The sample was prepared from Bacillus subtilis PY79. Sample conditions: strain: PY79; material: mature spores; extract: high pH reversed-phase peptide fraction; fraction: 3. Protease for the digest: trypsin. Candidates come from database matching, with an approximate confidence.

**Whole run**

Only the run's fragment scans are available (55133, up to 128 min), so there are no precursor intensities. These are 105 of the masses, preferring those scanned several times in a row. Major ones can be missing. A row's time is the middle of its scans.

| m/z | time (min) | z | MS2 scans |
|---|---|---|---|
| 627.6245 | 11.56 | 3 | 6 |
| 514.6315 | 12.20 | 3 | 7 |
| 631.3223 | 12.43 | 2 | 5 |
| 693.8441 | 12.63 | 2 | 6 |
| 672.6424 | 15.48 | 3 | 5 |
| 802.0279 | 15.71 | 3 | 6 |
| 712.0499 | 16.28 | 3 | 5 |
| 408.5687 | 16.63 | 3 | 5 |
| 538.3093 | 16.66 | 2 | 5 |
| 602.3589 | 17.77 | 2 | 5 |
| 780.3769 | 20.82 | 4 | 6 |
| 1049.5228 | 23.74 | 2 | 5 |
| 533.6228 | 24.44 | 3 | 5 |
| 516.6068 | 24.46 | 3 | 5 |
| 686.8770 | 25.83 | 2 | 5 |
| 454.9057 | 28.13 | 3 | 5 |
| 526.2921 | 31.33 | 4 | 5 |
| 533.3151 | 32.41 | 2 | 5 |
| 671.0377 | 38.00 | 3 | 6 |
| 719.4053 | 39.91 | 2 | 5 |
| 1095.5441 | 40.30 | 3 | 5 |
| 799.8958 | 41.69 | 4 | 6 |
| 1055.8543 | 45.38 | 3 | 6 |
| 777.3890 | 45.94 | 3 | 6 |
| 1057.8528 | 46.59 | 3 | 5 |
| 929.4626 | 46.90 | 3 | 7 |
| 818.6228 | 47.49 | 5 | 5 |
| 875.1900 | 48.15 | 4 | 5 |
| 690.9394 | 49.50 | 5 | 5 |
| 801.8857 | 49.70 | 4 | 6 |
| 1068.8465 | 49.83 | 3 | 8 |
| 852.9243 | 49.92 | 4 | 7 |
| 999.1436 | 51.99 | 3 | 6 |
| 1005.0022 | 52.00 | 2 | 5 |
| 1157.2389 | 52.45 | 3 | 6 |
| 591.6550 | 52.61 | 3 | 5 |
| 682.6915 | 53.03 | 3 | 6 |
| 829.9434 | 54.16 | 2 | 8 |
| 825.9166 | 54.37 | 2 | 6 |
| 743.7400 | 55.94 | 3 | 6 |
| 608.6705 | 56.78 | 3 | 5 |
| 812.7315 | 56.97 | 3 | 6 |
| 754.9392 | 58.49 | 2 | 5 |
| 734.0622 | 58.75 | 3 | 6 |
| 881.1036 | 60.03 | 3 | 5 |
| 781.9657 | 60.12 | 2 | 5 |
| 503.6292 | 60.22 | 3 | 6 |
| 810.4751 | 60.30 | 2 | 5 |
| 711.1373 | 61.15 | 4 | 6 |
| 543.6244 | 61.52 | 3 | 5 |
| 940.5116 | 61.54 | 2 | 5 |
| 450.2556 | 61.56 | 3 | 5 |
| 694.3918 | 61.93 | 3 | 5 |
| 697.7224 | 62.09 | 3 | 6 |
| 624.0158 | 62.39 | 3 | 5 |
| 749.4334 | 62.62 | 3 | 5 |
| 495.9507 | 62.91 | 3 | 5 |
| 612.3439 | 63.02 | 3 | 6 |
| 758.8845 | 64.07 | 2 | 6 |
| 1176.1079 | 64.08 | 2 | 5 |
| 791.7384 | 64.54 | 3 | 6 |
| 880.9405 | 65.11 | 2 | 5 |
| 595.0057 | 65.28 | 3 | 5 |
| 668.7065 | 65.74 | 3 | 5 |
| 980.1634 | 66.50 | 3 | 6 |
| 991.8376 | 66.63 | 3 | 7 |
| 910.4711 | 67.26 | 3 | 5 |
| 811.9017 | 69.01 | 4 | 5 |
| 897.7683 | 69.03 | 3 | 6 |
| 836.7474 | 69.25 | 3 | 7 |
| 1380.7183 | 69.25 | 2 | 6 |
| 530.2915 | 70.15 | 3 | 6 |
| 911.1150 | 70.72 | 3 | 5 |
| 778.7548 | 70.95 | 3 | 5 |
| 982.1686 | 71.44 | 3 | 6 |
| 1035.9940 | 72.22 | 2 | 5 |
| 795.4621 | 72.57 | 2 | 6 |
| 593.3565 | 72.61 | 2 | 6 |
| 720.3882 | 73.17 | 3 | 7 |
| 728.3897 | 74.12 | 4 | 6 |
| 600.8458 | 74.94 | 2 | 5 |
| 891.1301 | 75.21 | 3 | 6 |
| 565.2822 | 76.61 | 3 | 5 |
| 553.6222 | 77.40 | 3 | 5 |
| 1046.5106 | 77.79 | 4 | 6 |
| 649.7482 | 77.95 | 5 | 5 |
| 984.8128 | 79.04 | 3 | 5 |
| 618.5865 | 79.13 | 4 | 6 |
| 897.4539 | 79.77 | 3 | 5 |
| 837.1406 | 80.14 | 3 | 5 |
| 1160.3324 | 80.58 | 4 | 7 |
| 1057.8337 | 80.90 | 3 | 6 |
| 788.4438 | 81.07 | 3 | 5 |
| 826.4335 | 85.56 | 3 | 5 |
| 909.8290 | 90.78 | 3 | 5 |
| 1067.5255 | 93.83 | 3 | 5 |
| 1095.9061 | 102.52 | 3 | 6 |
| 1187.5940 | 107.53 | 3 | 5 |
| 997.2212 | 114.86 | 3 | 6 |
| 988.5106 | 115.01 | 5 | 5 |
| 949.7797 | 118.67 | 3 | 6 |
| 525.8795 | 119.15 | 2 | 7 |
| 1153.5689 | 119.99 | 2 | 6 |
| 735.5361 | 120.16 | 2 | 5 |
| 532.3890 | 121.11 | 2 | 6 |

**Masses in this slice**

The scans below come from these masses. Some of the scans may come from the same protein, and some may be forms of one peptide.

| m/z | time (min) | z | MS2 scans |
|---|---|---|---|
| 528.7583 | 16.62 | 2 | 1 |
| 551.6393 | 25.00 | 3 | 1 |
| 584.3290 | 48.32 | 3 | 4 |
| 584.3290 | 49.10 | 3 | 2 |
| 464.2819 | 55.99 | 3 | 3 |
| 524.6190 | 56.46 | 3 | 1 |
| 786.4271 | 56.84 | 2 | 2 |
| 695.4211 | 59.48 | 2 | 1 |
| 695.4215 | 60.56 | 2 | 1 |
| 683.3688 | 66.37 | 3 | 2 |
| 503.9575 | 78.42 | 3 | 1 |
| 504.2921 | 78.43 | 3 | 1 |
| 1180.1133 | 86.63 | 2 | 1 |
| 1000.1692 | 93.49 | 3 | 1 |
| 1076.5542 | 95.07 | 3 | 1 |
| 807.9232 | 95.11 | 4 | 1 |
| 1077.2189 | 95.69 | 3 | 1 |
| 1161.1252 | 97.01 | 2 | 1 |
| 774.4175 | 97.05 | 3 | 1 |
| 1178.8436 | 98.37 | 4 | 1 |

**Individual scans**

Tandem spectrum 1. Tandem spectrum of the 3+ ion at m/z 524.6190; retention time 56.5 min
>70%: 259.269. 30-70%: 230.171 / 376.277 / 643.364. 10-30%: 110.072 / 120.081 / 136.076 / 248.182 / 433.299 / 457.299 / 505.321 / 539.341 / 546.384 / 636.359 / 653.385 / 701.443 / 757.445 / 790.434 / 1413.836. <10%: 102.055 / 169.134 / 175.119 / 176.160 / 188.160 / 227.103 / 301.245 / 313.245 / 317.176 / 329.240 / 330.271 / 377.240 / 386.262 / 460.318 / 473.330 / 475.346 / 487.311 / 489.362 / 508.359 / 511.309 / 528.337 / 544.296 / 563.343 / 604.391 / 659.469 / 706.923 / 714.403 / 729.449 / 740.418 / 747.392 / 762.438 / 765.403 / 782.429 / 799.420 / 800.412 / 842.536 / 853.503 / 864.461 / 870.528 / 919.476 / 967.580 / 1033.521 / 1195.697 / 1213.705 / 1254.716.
Ion assignments:
m/z 376.28: y1 +K[+229.1629]
m/z 539.34: y2 +Y
m/z 653.39: y3 +N
m/z 782.43: y4 +E
m/z 329.24: b1 +[+229.1629]-V
m/z 457.30: b2 +Q
m/z 528.34: b3 +A
m/z 643.36: b4 +D
m/z 790.43: b5 +F
m/z 919.48: b6 +E
m/z 1033.52: b7 +N
m/z 636.36: y3-NH3
m/z 765.40: y4-NH3
m/z 511.31: b3-NH3
m/z 301.25: a1
m/z 762.44: a5
m/z 102.06: E immonium
m/z 120.08: F immonium
m/z 136.08: Y immonium
m/z 230.17: tag ion
Potential peptides:
  [+229.1629]-VQADFENYK[+229.1629] 99%
Another precursor seems to contribute: [+229.1629]-ERLELPVEK[+229.1629]/3 at m/z 524.32, with y2 505.32, y3 604.39, y4 701.44, b4 757.45, b5 870.53, b6 967.58, b8 1195.70

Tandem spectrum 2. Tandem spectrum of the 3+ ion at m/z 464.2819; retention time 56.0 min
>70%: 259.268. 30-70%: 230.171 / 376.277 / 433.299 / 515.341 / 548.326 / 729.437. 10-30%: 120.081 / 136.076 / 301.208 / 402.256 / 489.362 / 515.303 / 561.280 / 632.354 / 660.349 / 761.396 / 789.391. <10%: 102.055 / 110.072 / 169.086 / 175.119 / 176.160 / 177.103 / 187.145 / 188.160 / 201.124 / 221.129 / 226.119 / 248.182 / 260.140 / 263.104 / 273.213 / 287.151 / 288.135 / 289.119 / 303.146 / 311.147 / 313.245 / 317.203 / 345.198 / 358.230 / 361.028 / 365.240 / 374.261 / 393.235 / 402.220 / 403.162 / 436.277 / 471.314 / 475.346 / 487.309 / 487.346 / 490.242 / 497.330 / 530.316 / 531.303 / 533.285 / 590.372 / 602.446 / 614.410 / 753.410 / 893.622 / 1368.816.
Ion assignments:
m/z 376.28: y1 +K[+229.1629]
m/z 433.30: y2 +G
m/z 548.33: y3 +D
m/z 301.21: b1 +[+229.1629]-A
m/z 402.26: b2 +T
m/z 515.34: b3 +L
m/z 614.41: b4 +V
m/z 729.44: b5 +D
m/z 530.32: y3-H2O
m/z 531.30: y3-NH3
m/z 497.33: b3-H2O
m/z 273.21: a1
m/z 374.26: a2
m/z 487.35: a3
m/z 230.17: tag ion
Potential peptides:
  [+229.1629]-ATLVDIDGK[+229.1629] isolated at M+1 99%

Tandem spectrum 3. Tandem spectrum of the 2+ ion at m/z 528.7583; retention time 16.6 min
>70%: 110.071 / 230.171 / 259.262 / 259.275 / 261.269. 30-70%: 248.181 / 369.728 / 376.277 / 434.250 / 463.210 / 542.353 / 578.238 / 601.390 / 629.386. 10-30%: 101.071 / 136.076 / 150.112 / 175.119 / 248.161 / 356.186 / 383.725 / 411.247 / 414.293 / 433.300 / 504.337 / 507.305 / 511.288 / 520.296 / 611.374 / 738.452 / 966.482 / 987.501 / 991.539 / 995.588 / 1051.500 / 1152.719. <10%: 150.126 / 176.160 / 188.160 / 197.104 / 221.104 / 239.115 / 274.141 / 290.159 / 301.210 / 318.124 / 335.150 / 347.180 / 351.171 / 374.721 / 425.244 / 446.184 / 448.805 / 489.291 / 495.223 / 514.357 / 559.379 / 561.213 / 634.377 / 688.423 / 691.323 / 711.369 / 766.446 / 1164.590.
Ion assignments: none
Potential peptides: unidentified

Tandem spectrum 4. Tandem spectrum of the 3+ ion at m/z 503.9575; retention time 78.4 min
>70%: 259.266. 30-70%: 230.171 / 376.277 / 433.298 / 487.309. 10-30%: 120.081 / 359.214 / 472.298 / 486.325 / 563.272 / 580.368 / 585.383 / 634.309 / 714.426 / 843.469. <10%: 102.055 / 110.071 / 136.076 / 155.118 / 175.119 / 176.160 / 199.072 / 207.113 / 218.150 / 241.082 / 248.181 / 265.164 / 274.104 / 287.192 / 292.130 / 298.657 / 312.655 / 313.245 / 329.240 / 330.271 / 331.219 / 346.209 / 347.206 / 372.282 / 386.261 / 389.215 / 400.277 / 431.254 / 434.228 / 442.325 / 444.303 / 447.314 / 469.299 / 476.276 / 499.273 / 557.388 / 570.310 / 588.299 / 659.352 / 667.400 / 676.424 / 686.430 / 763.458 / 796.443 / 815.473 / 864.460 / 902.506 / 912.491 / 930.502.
Ion assignments:
m/z 376.28: y1 +K[+229.1629]
m/z 433.30: y2 +G
m/z 580.37: y3 +F
m/z 667.40: y4 +S
m/z 796.44: y5 +E
m/z 359.21: b1 +[+229.1629]-E
m/z 472.30: b2 +L
m/z 585.38: b3 +L
m/z 714.43: b4 +E
m/z 843.47: b5 +E
m/z 930.50: b6 +S
m/z 912.49: b6-H2O
m/z 331.22: a1
m/z 444.30: a2
m/z 557.39: a3
m/z 686.43: a4
m/z 815.47: a5
m/z 902.51: a6
m/z 292.13: SFG internal
m/z 102.06: E immonium
m/z 120.08: F immonium
m/z 230.17: tag ion
Potential peptides:
  [+229.1629]-ELLEESFGK[+229.1629] 99%

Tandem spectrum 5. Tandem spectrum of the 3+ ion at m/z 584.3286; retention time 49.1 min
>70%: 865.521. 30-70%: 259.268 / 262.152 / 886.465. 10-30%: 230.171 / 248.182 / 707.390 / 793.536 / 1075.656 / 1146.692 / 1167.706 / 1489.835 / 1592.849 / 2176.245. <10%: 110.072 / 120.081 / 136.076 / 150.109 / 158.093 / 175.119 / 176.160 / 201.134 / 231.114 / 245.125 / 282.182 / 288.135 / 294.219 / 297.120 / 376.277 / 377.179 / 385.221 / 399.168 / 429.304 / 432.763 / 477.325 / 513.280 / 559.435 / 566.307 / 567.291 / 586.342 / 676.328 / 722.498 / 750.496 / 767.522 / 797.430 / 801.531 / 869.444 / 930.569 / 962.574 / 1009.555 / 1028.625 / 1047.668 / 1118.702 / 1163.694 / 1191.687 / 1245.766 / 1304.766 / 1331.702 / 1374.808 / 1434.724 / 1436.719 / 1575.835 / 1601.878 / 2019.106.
Ion assignments:
m/z 175.12: y1 +R
m/z 262.15: y2 +S
m/z 377.18: y3 +D
m/z 676.33: y6 +AVE
m/z 886.47: y8 +PL
m/z 294.22: b1^2+ +[+229.1629]-K[+229.1629]
m/z 750.50: b2 +Y
m/z 865.52: b3 +D
m/z 962.57: b4 +P
m/z 1075.66: b5 +L
m/z 1146.69: b6 +A
m/z 1245.77: b7 +V
m/z 1374.81: b8 +E
m/z 1489.84: b9 +D
m/z 158.09: y1-NH3
m/z 245.13: y2-NH3
m/z 869.44: y8-NH3
m/z 559.44: a1
m/z 722.50: a2
m/z 1047.67: a5
m/z 1118.70: a6
m/z 282.18: PLA internal
m/z 136.08: Y immonium
m/z 230.17: tag ion
Potential peptides:
  [+229.1629]-K[+229.1629]YDPLAVEDSR 99%

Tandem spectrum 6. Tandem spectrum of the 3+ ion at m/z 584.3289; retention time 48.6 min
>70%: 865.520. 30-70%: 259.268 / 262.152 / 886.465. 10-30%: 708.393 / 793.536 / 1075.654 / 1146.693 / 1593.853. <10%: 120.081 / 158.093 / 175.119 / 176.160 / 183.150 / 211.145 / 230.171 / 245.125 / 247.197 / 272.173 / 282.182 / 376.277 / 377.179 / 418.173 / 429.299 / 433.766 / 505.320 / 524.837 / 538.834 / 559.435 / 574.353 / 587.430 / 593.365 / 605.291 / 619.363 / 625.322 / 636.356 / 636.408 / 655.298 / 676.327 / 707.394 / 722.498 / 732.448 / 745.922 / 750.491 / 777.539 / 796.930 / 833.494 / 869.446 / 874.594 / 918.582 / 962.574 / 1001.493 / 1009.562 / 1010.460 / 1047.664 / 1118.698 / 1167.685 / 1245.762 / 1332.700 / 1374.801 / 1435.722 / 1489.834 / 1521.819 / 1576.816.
The same precursor as scan 5. Recurring here: scan 5's b7, b8, b9, y1, y2, y3, y6 and y8.
Ion assignments:
m/z 175.12: y1 +R
m/z 262.15: y2 +S
m/z 377.18: y3 +D
m/z 605.29: y5 +VE
m/z 676.33: y6 +A
m/z 886.47: y8 +PL
m/z 1001.49: y9 +D
m/z 587.43: b1 +[+229.1629]-K[+229.1629]
m/z 750.49: b2 +Y
m/z 865.52: b3 +D
m/z 962.57: b4 +P
m/z 1075.65: b5 +L
m/z 1146.69: b6 +A
m/z 1245.76: b7 +V
m/z 1374.80: b8 +E
m/z 1489.83: b9 +D
m/z 158.09: y1-NH3
m/z 245.13: y2-NH3
m/z 869.45: y8-NH3
m/z 559.44: a1
m/z 722.50: a2
m/z 1047.66: a5
m/z 1118.70: a6
m/z 183.15: PL-CO internal
m/z 211.15: PL internal
m/z 282.18: PLA internal
m/z 625.32: PLAVED internal
m/z 230.17: tag ion
Potential peptides:
  [+229.1629]-K[+229.1629]YDPLAVEDSR 99%

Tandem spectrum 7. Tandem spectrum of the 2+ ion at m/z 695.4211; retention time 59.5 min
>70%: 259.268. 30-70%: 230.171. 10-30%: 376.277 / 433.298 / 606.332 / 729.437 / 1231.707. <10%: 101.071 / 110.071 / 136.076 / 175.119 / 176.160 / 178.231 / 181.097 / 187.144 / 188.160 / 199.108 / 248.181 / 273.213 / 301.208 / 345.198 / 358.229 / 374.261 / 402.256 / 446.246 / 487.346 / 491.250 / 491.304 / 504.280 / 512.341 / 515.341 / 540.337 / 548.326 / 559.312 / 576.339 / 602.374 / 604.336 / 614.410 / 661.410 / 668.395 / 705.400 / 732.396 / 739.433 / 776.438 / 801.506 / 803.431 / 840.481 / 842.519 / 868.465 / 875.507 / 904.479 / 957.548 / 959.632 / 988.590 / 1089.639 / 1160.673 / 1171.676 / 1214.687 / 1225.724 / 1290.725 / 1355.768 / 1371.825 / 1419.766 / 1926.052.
Ion assignments:
m/z 376.28: y1 +K[+229.1629]
m/z 433.30: y2 +G
m/z 548.33: y3 +D
m/z 661.41: y4 +I
m/z 776.44: y5 +D
m/z 875.51: y6 +V
m/z 988.59: y7 +L
m/z 1089.64: y8 +T
m/z 301.21: b1 +[+229.1629]-A
m/z 402.26: b2 +T
m/z 515.34: b3 +L
m/z 614.41: b4 +V
m/z 729.44: b5 +D
m/z 842.52: b6 +I
m/z 957.55: b7 +D
m/z 273.21: a1
m/z 374.26: a2
m/z 487.35: a3
m/z 230.17: tag ion
Potential peptides:
  [+229.1629]-ATLVDIDGK[+229.1629] 99%

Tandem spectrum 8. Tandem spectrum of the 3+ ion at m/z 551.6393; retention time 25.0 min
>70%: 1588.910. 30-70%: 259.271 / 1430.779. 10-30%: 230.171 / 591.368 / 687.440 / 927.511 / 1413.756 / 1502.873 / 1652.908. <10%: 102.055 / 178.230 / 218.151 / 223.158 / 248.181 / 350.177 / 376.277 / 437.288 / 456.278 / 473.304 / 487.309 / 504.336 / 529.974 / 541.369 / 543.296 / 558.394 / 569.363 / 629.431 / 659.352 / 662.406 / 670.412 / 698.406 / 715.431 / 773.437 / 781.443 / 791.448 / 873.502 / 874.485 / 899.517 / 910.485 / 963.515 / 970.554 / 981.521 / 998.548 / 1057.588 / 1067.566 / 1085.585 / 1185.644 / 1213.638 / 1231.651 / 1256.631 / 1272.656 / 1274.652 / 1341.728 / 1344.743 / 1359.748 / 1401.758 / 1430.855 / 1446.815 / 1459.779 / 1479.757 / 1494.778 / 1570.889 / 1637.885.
Ion assignments:
m/z 376.28: y1 +K[+229.1629]
m/z 504.34: y2 +Q
m/z 591.37: y3 +S
m/z 662.41: y4 +A
m/z 791.45: y5 +E
m/z 473.30: b2 +[+229.1629]-SR
m/z 715.43: b4 +LE
m/z 487.31: y2-NH3
m/z 773.44: y5-H2O
m/z 874.49: y6-CH4SO
m/z 456.28: b2-NH3
m/z 569.36: b3-NH3
m/z 698.41: b4-NH3
m/z 927.51: b6-CH4SO
m/z 998.55: b7-CH4SO
m/z 1085.59: b8-CH4SO
m/z 1213.64: b9-CH4SO
m/z 558.39: a3
m/z 687.44: a4
m/z 1652.91: p
m/z 102.06: E immonium
m/z 230.17: tag ion
Potential peptides:
  [+229.1629]-SRLEM[+15.9949]EASQK[+229.1629] 99%

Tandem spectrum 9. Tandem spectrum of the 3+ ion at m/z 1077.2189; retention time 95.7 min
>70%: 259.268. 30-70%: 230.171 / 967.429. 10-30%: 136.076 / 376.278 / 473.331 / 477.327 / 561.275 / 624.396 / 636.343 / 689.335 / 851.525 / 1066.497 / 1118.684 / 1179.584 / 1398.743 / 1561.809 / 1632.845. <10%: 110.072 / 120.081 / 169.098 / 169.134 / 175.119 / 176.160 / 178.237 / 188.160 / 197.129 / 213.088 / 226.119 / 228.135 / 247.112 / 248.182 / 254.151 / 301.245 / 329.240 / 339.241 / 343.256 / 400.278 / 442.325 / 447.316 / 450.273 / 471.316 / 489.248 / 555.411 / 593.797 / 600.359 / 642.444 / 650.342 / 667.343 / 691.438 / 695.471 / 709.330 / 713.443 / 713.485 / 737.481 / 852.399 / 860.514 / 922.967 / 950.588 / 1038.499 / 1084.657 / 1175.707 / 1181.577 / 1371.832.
Ion assignments:
m/z 376.28: y1 +K[+229.1629]
m/z 477.33: y2 +T
m/z 624.40: y3 +F
m/z 737.48: y4 +L
m/z 851.53: y5 +N
m/z 950.59: y6 +V
m/z 1118.68: y8 +PA
m/z 1175.71: y9 +G
m/z 1371.83: y11 +PV
m/z 561.28: b3 +[+229.1629]-SEN[+0.9840]
m/z 689.34: b4 +Q
m/z 852.40: b5 +Y
m/z 967.43: b6 +D
m/z 1066.50: b7 +V
m/z 1179.58: b8 +I
m/z 1038.50: a7
m/z 226.12: GPA internal
m/z 254.15: PVG internal
m/z 120.08: F immonium
m/z 136.08: Y immonium
m/z 230.17: tag ion
Potential peptides:
  [+229.1629]-SEN[+0.9840]QYDVIM[+15.9949]VDSTEPVGPAVNLFTK[+229.1629] isolated at M+1 90%

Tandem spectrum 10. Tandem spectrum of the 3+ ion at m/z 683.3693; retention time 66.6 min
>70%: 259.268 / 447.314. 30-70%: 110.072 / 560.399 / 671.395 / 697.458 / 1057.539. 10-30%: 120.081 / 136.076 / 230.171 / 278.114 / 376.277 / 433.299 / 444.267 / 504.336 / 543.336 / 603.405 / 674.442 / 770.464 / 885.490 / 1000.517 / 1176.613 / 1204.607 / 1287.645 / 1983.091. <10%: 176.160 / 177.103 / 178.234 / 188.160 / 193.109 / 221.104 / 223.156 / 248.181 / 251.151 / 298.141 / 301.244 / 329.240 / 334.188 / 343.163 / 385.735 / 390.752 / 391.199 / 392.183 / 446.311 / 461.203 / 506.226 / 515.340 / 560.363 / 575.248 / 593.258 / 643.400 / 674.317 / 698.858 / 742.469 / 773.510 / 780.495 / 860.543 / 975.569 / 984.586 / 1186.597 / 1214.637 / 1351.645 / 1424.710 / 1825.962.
Ion assignments:
m/z 376.28: y1 +K[+229.1629]
m/z 447.31: y2 +A
m/z 560.40: y3 +I
m/z 697.46: y4 +H
m/z 329.24: b1 +[+229.1629]-V
m/z 444.27: b2 +D
m/z 543.34: b3 +V
m/z 671.40: b4 +Q
m/z 770.46: b5 +V
m/z 885.49: b6 +D
m/z 1000.52: b7 +D
m/z 1057.54: b8 +G
m/z 1204.61: b9 +F
m/z 1351.65: b10 +M[+15.9949]
m/z 780.50: y5-CH4SO
m/z 984.59: y7-CH4SO
m/z 1214.64: y9-CH4SO
m/z 1186.60: b9-H2O
m/z 1287.65: b10-CH4SO
m/z 1424.71: b11-CH4SO
m/z 301.24: a1
m/z 515.34: a3
m/z 643.40: a4
m/z 742.47: a5
m/z 1176.61: a9
m/z 223.16: HI-CO internal
m/z 251.15: HI internal
m/z 343.16: DVQ internal
m/z 110.07: H immonium
m/z 120.08: F immonium
m/z 230.17: tag ion
Potential peptides:
  [+229.1629]-VDVQVDDGFM[+15.9949]HIAK[+229.1629] 99%

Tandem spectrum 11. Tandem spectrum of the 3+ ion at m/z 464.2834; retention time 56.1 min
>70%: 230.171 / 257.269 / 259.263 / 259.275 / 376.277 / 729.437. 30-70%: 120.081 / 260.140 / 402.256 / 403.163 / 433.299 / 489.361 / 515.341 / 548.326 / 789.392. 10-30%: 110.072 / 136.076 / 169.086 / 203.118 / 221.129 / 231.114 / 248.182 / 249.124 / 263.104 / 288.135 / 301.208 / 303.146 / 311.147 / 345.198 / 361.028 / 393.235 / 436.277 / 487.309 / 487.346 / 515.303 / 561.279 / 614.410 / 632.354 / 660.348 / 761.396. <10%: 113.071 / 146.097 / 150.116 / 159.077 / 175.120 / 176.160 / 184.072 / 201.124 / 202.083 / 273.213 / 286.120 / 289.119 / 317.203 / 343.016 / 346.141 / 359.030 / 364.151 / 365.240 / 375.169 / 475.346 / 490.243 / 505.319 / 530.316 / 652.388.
Ion assignments:
m/z 376.28: y1 +K[+229.1629]
m/z 433.30: y2 +G
m/z 548.33: y3 +D
m/z 301.21: b1 +[+229.1629]-A
m/z 402.26: b2 +T
m/z 515.34: b3 +L
m/z 614.41: b4 +V
m/z 729.44: b5 +D
m/z 530.32: y3-H2O
m/z 273.21: a1
m/z 487.35: a3
m/z 230.17: tag ion
Potential peptides:
  [+229.1629]-ATLVDIDGK[+229.1629] isolated at M+1 99%

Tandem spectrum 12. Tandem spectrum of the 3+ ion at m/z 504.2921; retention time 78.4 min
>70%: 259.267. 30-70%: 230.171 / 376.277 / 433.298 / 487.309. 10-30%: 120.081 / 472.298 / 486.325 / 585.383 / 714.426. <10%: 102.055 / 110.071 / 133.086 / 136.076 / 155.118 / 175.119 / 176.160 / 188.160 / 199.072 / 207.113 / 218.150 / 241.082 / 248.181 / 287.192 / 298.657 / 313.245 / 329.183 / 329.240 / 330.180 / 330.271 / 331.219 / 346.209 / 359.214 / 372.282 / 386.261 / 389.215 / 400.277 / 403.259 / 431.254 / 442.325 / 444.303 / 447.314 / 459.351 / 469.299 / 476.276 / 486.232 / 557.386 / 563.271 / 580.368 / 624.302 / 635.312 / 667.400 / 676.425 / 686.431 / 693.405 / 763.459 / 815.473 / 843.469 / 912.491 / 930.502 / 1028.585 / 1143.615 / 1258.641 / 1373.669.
Ion assignments:
m/z 376.28: y1 +K[+229.1629]
m/z 433.30: y2 +G
m/z 580.37: y3 +F
m/z 667.40: y4 +S
m/z 359.21: b1 +[+229.1629]-E
m/z 472.30: b2 +L
m/z 585.38: b3 +L
m/z 714.43: b4 +E
m/z 843.47: b5 +E
m/z 930.50: b6 +S
m/z 912.49: b6-H2O
m/z 331.22: a1
m/z 444.30: a2
m/z 557.39: a3
m/z 686.43: a4
m/z 815.47: a5
m/z 102.06: E immonium
m/z 120.08: F immonium
m/z 230.17: tag ion
Potential peptides:
  [+229.1629]-ELLEESFGK[+229.1629] isolated at M+1 99%

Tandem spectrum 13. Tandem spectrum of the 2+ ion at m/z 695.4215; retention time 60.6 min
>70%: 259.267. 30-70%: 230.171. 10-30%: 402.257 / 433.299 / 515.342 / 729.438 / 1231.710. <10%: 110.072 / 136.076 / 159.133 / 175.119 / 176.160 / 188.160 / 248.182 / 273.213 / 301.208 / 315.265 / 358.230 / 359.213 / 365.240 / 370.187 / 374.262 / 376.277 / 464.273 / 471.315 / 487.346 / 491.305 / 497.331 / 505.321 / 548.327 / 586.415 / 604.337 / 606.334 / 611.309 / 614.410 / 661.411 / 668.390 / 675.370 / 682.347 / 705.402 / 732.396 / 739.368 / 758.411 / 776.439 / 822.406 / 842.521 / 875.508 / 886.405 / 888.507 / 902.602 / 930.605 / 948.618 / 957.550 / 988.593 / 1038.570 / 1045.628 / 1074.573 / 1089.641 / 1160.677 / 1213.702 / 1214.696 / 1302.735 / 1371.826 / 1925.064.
The same precursor as scan 7. Recurring here: that scan's y1, y2, y3, y4, y5, y6, y7 and y8.
Ion assignments:
m/z 376.28: y1 +K[+229.1629]
m/z 433.30: y2 +G
m/z 548.33: y3 +D
m/z 661.41: y4 +I
m/z 776.44: y5 +D
m/z 875.51: y6 +V
m/z 988.59: y7 +L
m/z 1089.64: y8 +T
m/z 301.21: b1 +[+229.1629]-A
m/z 402.26: b2 +T
m/z 515.34: b3 +L
m/z 614.41: b4 +V
m/z 729.44: b5 +D
m/z 842.52: b6 +I
m/z 957.55: b7 +D
m/z 497.33: b3-H2O
m/z 273.21: a1
m/z 374.26: a2
m/z 487.35: a3
m/z 586.42: a4
m/z 230.17: tag ion
Potential peptides:
  [+229.1629]-ATLVDIDGK[+229.1629] 99%

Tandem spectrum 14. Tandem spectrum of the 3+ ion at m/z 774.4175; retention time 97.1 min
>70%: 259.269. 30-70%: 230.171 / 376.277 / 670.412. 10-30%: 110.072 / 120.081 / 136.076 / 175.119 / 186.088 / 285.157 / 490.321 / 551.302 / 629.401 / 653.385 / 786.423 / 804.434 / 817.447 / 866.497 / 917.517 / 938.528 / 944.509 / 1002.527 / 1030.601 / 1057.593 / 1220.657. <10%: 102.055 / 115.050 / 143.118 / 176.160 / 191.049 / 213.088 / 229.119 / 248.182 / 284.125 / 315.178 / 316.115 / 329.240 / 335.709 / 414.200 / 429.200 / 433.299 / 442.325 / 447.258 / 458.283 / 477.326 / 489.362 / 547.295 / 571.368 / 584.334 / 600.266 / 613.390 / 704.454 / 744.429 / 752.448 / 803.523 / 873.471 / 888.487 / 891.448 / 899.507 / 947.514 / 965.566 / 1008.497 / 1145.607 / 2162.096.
Ion assignments:
m/z 175.12: y1 +R
m/z 629.40: y5
m/z 744.43: y6 +D
m/z 873.47: y7 +E
m/z 944.51: y8 +A
m/z 1057.59: y9 +L
m/z 1220.66: y10 +Y
m/z 329.24: b1 +[+229.1629]-V
m/z 442.33: b2 +I
m/z 613.39: b5 +GGG
m/z 670.41: b6 +G
m/z 817.45: b7 +M[+15.9949]
m/z 888.49: b8 +A
m/z 1002.53: b9 +N
m/z 938.53: b9-CH4SO
m/z 285.16: ANV internal
m/z 316.12: AED internal
m/z 429.20: LAED internal
m/z 102.06: E immonium
m/z 136.08: Y immonium
m/z 230.17: tag ion
Potential peptides:
  [+229.1629]-VIGGGGM[+15.9949]ANVYLAEDIILDR 99%

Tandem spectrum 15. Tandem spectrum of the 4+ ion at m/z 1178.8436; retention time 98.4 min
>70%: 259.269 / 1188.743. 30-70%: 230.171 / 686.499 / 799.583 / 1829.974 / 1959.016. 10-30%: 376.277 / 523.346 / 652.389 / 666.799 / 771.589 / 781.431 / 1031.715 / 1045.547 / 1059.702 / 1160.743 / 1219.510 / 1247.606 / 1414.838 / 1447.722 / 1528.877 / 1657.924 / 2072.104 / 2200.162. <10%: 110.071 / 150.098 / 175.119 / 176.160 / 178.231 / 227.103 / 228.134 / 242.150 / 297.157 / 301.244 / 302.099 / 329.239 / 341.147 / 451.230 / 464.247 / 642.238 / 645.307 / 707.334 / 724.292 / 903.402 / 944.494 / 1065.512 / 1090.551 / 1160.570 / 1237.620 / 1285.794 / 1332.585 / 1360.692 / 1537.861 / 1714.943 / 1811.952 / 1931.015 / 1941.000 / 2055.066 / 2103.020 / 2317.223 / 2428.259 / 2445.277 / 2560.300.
Ion assignments:
m/z 376.28: y1 +K[+229.1629]
m/z 523.35: y2 +F
m/z 652.39: y3 +E
m/z 781.43: y4 +E
m/z 944.49: y5 +Y
m/z 1045.55: y6 +T
m/z 1160.57: y7 +D
m/z 1247.61: y8 +S
m/z 1360.69: y9 +I
m/z 1447.72: y10 +S
m/z 329.24: b1 +[+229.1629]-V
m/z 686.50: b2 +K[+229.1629]
m/z 799.58: b3 +I
m/z 1059.70: b5 +PY
m/z 1188.74: b6 +E
m/z 1285.79: b7 +P
m/z 1414.84: b8 +E
m/z 1528.88: b9 +N
m/z 1657.92: b10 +E
m/z 1714.94: b11 +G
m/z 1829.97: b12 +D
m/z 1959.02: b13 +E
m/z 2072.10: b14 +L
m/z 2200.16: b15 +Q
m/z 1811.95: b12-H2O
m/z 1941.00: b13-H2O
m/z 2055.07: b14-NH3
m/z 301.24: a1
m/z 771.59: a3
m/z 1160.74: a6
m/z 1931.02: a13
m/z 227.10: EP internal
m/z 228.13: QV internal
m/z 242.15: LQ internal
m/z 302.10: EGD internal
m/z 341.15: PEN internal
m/z 642.24: PENEGD internal
m/z 110.07: H immonium
m/z 230.17: tag ion
Potential peptides:
  [+229.1629]-VK[+229.1629]IPYEPENEGDELQVQIAVDDADHSISDTYEEFK[+229.1629] isolated at M+2 80%
  [+229.1629]-VK[+229.1629]IPYEPENEGDELQVQ[+0.9840]IAVDDADHSISDTYEEFK[+229.1629] isolated at M+1 20%
The extra dalton could be deamidation or an isotope peak.

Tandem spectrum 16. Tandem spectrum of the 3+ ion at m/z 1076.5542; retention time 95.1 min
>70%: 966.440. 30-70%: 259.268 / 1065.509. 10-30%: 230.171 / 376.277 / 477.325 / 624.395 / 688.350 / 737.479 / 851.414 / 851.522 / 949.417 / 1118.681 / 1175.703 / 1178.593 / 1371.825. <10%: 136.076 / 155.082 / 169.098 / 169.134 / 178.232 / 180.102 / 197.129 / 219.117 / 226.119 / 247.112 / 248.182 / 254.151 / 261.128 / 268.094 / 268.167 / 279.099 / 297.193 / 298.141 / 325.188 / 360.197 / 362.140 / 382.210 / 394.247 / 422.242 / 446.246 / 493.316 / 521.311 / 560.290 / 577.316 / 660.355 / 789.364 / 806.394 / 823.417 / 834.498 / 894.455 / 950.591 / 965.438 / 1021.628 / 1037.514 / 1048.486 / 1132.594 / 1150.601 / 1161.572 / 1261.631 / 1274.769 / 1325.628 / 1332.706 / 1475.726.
Ion assignments:
m/z 376.28: y1 +K[+229.1629]
m/z 477.33: y2 +T
m/z 624.40: y3 +F
m/z 737.48: y4 +L
m/z 851.52: y5 +N
m/z 950.59: y6 +V
m/z 1021.63: y7 +A
m/z 1118.68: y8 +P
m/z 1175.70: y9 +G
m/z 1274.77: y10 +V
m/z 1371.83: y11 +P
m/z 446.25: b2 +[+229.1629]-SE
m/z 560.29: b3 +N
m/z 688.35: b4 +Q
m/z 851.41: b5 +Y
m/z 966.44: b6 +D
m/z 1065.51: b7 +V
m/z 1178.59: b8 +I
m/z 1325.63: b9 +M[+15.9949]
m/z 834.50: y5-NH3
m/z 949.42: b6-NH3
m/z 1048.49: b7-NH3
m/z 1161.57: b8-NH3
m/z 1261.63: b9-CH4SO
m/z 1475.73: b11-CH4SO
m/z 660.36: a4
m/z 823.42: a5
m/z 1037.51: a7
m/z 1150.60: a8
m/z 155.08: GP internal
m/z 169.10: PA internal
m/z 169.13: PV-CO internal
m/z 197.13: PV internal
m/z 219.12: M[+15.9949]V-CO internal
m/z 226.12: GPA internal
m/z 247.11: M[+15.9949]V internal
m/z 254.15: PVG internal
m/z 261.13: IM[+15.9949] internal
m/z 268.17: PAV internal
m/z 279.10: YD internal
m/z 325.19: VGPA internal
m/z 360.20: VIM[+15.9949] internal
m/z 362.14: M[+15.9949]VD internal
m/z 382.21: PAVN internal
m/z 422.24: PVGPA internal
m/z 521.31: PVGPAV internal
m/z 136.08: Y immonium
m/z 230.17: tag ion
Potential peptides:
  [+229.1629]-SENQYDVIM[+15.9949]VDSTEPVGPAVNLFTK[+229.1629] 99%

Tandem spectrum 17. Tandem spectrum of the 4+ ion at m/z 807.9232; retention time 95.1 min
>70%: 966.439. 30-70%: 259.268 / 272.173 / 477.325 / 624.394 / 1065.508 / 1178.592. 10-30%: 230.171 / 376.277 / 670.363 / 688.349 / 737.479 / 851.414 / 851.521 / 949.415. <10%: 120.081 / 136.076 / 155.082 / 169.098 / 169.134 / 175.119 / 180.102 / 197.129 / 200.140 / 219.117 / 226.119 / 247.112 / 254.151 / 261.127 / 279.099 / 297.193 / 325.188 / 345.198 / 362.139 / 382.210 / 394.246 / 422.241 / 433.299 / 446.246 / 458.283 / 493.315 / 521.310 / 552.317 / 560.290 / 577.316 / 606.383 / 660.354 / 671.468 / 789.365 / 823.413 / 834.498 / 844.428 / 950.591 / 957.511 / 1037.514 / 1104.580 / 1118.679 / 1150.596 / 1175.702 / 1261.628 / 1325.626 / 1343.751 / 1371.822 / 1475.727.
Ion assignments:
m/z 376.28: y1 +K[+229.1629]
m/z 477.33: y2 +T
m/z 624.39: y3 +F
m/z 737.48: y4 +L
m/z 851.52: y5 +N
m/z 950.59: y6 +V
m/z 1118.68: y8 +PA
m/z 1175.70: y9 +G
m/z 1371.82: y11 +PV
m/z 446.25: b2 +[+229.1629]-SE
m/z 560.29: b3 +N
m/z 688.35: b4 +Q
m/z 851.41: b5 +Y
m/z 966.44: b6 +D
m/z 1065.51: b7 +V
m/z 1178.59: b8 +I
m/z 1325.63: b9 +M[+15.9949]
m/z 606.38: y3-H2O
m/z 834.50: y5-NH3
m/z 949.42: b6-NH3
m/z 1261.63: b9-CH4SO
m/z 1475.73: b11-CH4SO
m/z 660.35: a4
m/z 823.41: a5
m/z 1037.51: a7
m/z 1150.60: a8
m/z 155.08: GP internal
m/z 169.10: PA internal
m/z 169.13: PV-CO internal
m/z 197.13: PV internal
m/z 219.12: M[+15.9949]V-CO internal
m/z 226.12: GPA internal
m/z 247.11: M[+15.9949]V internal
m/z 254.15: PVG internal
m/z 261.13: IM[+15.9949] internal
m/z 279.10: YD internal
m/z 325.19: VGPA internal
m/z 362.14: M[+15.9949]VD internal
m/z 382.21: PAVN internal
m/z 422.24: PVGPA internal
m/z 521.31: PVGPAV internal
m/z 120.08: F immonium
m/z 136.08: Y immonium
m/z 230.17: tag ion
Potential peptides:
  [+229.1629]-SENQYDVIM[+15.9949]VDSTEPVGPAVNLFTK[+229.1629] isolated at M+1 99%

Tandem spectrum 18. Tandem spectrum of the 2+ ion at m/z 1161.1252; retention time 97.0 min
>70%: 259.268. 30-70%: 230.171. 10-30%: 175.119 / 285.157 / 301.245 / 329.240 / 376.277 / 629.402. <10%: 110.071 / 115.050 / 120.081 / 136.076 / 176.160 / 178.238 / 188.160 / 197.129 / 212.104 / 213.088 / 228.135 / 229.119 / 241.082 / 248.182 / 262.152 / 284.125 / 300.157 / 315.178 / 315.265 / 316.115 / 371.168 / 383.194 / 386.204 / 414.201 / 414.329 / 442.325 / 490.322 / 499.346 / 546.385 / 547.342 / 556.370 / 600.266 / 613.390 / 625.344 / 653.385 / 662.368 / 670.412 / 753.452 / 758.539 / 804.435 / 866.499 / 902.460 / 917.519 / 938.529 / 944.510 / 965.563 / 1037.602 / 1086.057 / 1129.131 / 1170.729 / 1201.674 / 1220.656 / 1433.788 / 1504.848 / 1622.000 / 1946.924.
Same neutral mass as scan 14, in a different charge state and at about the same time. Shared peaks include scan 14's b1, b2, b5, b6, y1, y5, y8 and y10.
Ion assignments:
m/z 175.12: y1 +R
m/z 629.40: y5
m/z 944.51: y8 +AED
m/z 1220.66: y10 +YL
m/z 329.24: b1 +[+229.1629]-V
m/z 442.33: b2 +I
m/z 499.35: b3 +G
m/z 556.37: b4 +G
m/z 613.39: b5 +G
m/z 670.41: b6 +G
m/z 386.20: y3-NH3
m/z 753.45: b7-CH4SO
m/z 938.53: b9-CH4SO
m/z 1037.60: b10-CH4SO
m/z 301.25: a1
m/z 414.33: a2
m/z 1129.13: p-CH4SO^2+
m/z 228.14: IGG internal
m/z 285.16: ANV internal
m/z 316.12: AED internal
m/z 136.08: Y immonium
m/z 230.17: tag ion
Potential peptides:
  [+229.1629]-VIGGGGM[+15.9949]ANVYLAEDIILDR 99%

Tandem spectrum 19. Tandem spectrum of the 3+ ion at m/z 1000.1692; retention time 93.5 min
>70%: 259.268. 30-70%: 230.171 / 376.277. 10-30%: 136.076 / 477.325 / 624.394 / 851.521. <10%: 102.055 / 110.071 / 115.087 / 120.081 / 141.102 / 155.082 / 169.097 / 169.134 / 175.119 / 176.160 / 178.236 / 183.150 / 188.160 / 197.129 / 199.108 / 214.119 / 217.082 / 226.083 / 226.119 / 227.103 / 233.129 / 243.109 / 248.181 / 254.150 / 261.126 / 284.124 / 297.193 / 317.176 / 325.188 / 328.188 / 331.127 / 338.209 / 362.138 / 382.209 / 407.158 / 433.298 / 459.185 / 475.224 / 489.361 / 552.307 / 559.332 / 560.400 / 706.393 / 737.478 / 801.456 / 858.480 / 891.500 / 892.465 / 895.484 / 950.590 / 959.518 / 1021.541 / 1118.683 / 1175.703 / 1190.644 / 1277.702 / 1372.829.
Relative to scan 16, the neutral mass is about 229.15 Da lighter. The peaks in common include that scan's y1, y2, y3, y4, y5, y6, y8 and y9. Shifted by that mass: scan 16's b3 to 331.13, b4 to 459.19.
Ion assignments:
m/z 376.28: y1 +K[+229.1629]
m/z 477.33: y2 +T
m/z 624.39: y3 +F
m/z 737.48: y4 +L
m/z 851.52: y5 +N
m/z 950.59: y6 +V
m/z 1118.68: y8 +PA
m/z 1175.70: y9 +G
m/z 801.46: y13^2+
m/z 217.08: b2 +SE
m/z 331.13: b3 +N
m/z 459.19: b4 +Q
m/z 226.12: GPA internal
m/z 254.15: PVG internal
m/z 325.19: VGPA internal
m/z 328.19: DVI internal
m/z 362.14: M[+15.9949]VD internal
m/z 382.21: PAVN internal
m/z 407.16: QYD internal
m/z 475.22: DVIM[+15.9949] internal
m/z 102.06: E immonium
m/z 120.08: F immonium
m/z 136.08: Y immonium
m/z 230.17: tag ion
Potential peptides:
  SENQYDVIM[+15.9949]VDSTEPVGPAVNLFTK[+229.1629] 99%

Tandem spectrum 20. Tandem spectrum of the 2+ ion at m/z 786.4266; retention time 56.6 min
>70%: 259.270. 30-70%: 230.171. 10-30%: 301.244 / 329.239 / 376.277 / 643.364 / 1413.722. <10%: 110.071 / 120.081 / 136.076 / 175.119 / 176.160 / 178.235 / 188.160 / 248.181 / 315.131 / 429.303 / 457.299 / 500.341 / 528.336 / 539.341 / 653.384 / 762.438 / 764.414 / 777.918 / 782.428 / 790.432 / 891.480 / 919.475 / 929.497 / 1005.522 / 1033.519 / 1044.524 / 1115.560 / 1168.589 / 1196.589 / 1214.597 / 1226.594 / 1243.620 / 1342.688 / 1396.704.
The same neutral mass as scan 1, in a different charge state and at about the same time. The peaks in common include that scan's b4, b5, b6, b7, y1, y2, y3 and y4.
Ion assignments:
m/z 376.28: y1 +K[+229.1629]
m/z 539.34: y2 +Y
m/z 653.38: y3 +N
m/z 782.43: y4 +E
m/z 929.50: y5 +F
m/z 1044.52: y6 +D
m/z 1115.56: y7 +A
m/z 1243.62: y8 +Q
m/z 329.24: b1 +[+229.1629]-V
m/z 457.30: b2 +Q
m/z 528.34: b3 +A
m/z 643.36: b4 +D
m/z 790.43: b5 +F
m/z 919.48: b6 +E
m/z 1033.52: b7 +N
m/z 1196.59: b8 +Y
m/z 764.41: y4-H2O
m/z 1226.59: y8-NH3
m/z 301.24: a1
m/z 429.30: a2
m/z 500.34: a3
m/z 762.44: a5
m/z 891.48: a6
m/z 1005.52: a7
m/z 1168.59: a8
m/z 777.92: p-NH3^2+
m/z 315.13: QAD internal
m/z 120.08: F immonium
m/z 136.08: Y immonium
m/z 230.17: tag ion
Potential peptides:
  [+229.1629]-VQADFENYK[+229.1629] 99%

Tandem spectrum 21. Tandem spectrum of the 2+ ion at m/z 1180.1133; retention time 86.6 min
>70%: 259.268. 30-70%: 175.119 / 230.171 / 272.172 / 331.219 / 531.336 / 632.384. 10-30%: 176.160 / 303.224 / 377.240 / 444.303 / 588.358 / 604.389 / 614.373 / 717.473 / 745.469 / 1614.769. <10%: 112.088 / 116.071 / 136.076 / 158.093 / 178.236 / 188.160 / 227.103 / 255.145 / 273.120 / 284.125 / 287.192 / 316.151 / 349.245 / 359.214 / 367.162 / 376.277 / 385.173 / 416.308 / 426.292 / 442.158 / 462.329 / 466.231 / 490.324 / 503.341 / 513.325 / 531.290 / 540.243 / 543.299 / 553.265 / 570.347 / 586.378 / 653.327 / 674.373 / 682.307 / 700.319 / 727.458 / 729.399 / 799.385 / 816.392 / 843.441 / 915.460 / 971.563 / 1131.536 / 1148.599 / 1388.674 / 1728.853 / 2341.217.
Ion assignments:
m/z 175.12: y1 +R
m/z 540.24: y4 +SYD
m/z 653.33: y5 +L
m/z 816.39: y6 +Y
m/z 915.46: y7 +V
m/z 1131.54: y9 +SE
m/z 1388.67: y12 +GTV
m/z 1614.77: y14 +PE
m/z 331.22: b1 +[+229.1629]-T
m/z 444.30: b2 +L
m/z 531.34: b3 +S
m/z 632.38: b4 +T
m/z 745.47: b5 +L
m/z 971.56: b7 +PE
m/z 158.09: y1-NH3
m/z 273.12: y2-NH3
m/z 426.29: b2-H2O
m/z 513.33: b3-H2O
m/z 614.37: b4-H2O
m/z 727.46: b5-H2O
m/z 303.22: a1
m/z 416.31: a2
m/z 503.34: a3
m/z 604.39: a4
m/z 717.47: a5
m/z 227.10: PE internal
m/z 284.13: PEG internal
m/z 316.15: VSE internal
m/z 385.17: PEGT internal
m/z 112.09: R-NH3 immonium
m/z 136.08: Y immonium
m/z 230.17: tag ion
Potential peptides:
  [+229.1629]-TLSTLPEGTVSEVYLSYDR 99%

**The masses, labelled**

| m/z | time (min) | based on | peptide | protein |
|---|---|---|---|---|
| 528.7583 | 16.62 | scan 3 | no label | - |
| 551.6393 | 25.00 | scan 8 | [+229.1629]-SRLEM[+15.9949]EASQK[+229.1629] | grpE |
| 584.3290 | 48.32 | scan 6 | [+229.1629]-K[+229.1629]YDPLAVEDSR | speE |
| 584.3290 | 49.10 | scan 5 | [+229.1629]-K[+229.1629]YDPLAVEDSR | speE |
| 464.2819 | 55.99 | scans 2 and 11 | [+229.1629]-ATLVDIDGK[+229.1629] isolated at M+1 | speE |
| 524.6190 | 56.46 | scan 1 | [+229.1629]-VQADFENYK[+229.1629] | grpE |
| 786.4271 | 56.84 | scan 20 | [+229.1629]-VQADFENYK[+229.1629] | grpE |
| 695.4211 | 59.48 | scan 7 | [+229.1629]-ATLVDIDGK[+229.1629] | speE |
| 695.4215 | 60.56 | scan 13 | [+229.1629]-ATLVDIDGK[+229.1629] | speE |
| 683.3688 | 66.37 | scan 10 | [+229.1629]-VDVQVDDGFM[+15.9949]HIAK[+229.1629] | speE |
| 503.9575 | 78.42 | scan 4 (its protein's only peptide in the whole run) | [+229.1629]-ELLEESFGK[+229.1629] | yrhO (rests on one peptide) |
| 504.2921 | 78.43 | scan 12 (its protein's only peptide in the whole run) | [+229.1629]-ELLEESFGK[+229.1629] isolated at M+1 | yrhO (rests on one peptide) |
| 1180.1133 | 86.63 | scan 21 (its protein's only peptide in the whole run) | [+229.1629]-TLSTLPEGTVSEVYLSYDR | yhdL (rests on one peptide) |
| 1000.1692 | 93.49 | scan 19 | SENQYDVIM[+15.9949]VDSTEPVGPAVNLFTK[+229.1629] | speE |
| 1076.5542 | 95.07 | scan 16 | [+229.1629]-SENQYDVIM[+15.9949]VDSTEPVGPAVNLFTK[+229.1629] | speE |
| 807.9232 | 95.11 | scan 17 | [+229.1629]-SENQYDVIM[+15.9949]VDSTEPVGPAVNLFTK[+229.1629] isolated at M+1 | speE |
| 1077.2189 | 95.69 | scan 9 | [+229.1629]-SEN[+0.9840]QYDVIM[+15.9949]VDSTEPVGPAVNLFTK[+229.1629] isolated at M+1 | speE |
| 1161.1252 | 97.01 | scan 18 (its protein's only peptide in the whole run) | [+229.1629]-VIGGGGM[+15.9949]ANVYLAEDIILDR | prkC (rests on one peptide) |
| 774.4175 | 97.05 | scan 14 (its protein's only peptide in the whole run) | [+229.1629]-VIGGGGM[+15.9949]ANVYLAEDIILDR | prkC (rests on one peptide) |
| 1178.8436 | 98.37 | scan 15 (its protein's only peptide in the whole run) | [+229.1629]-VK[+229.1629]IPYEPENEGDELQVQIAVDDADHSISDTYEEFK[+229.1629] isolated at M+2 (uncertain) | prkC (rests on one peptide) |

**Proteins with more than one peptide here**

- Scans 1, 8 and 20: 2 peptides of Protein GrpE (grpE, P15874). These scans cover residues 59-67 and 70-79 of its 187 residues.
- Scans 2, 5, 6, 7, 9, 10, 11, 13, 16, 17 and 19: 4 peptides of Polyamine aminopropyltransferase (speE, P70998). These scans cover residues 103-111, 132-170 and 237-247 of its 276 residues.
- Scans 14, 15 and 18: 2 peptides of Serine/threonine-protein kinase PrkC (prkC, O34507). These scans cover residues 16-35 and 573-607 of its 648 residues.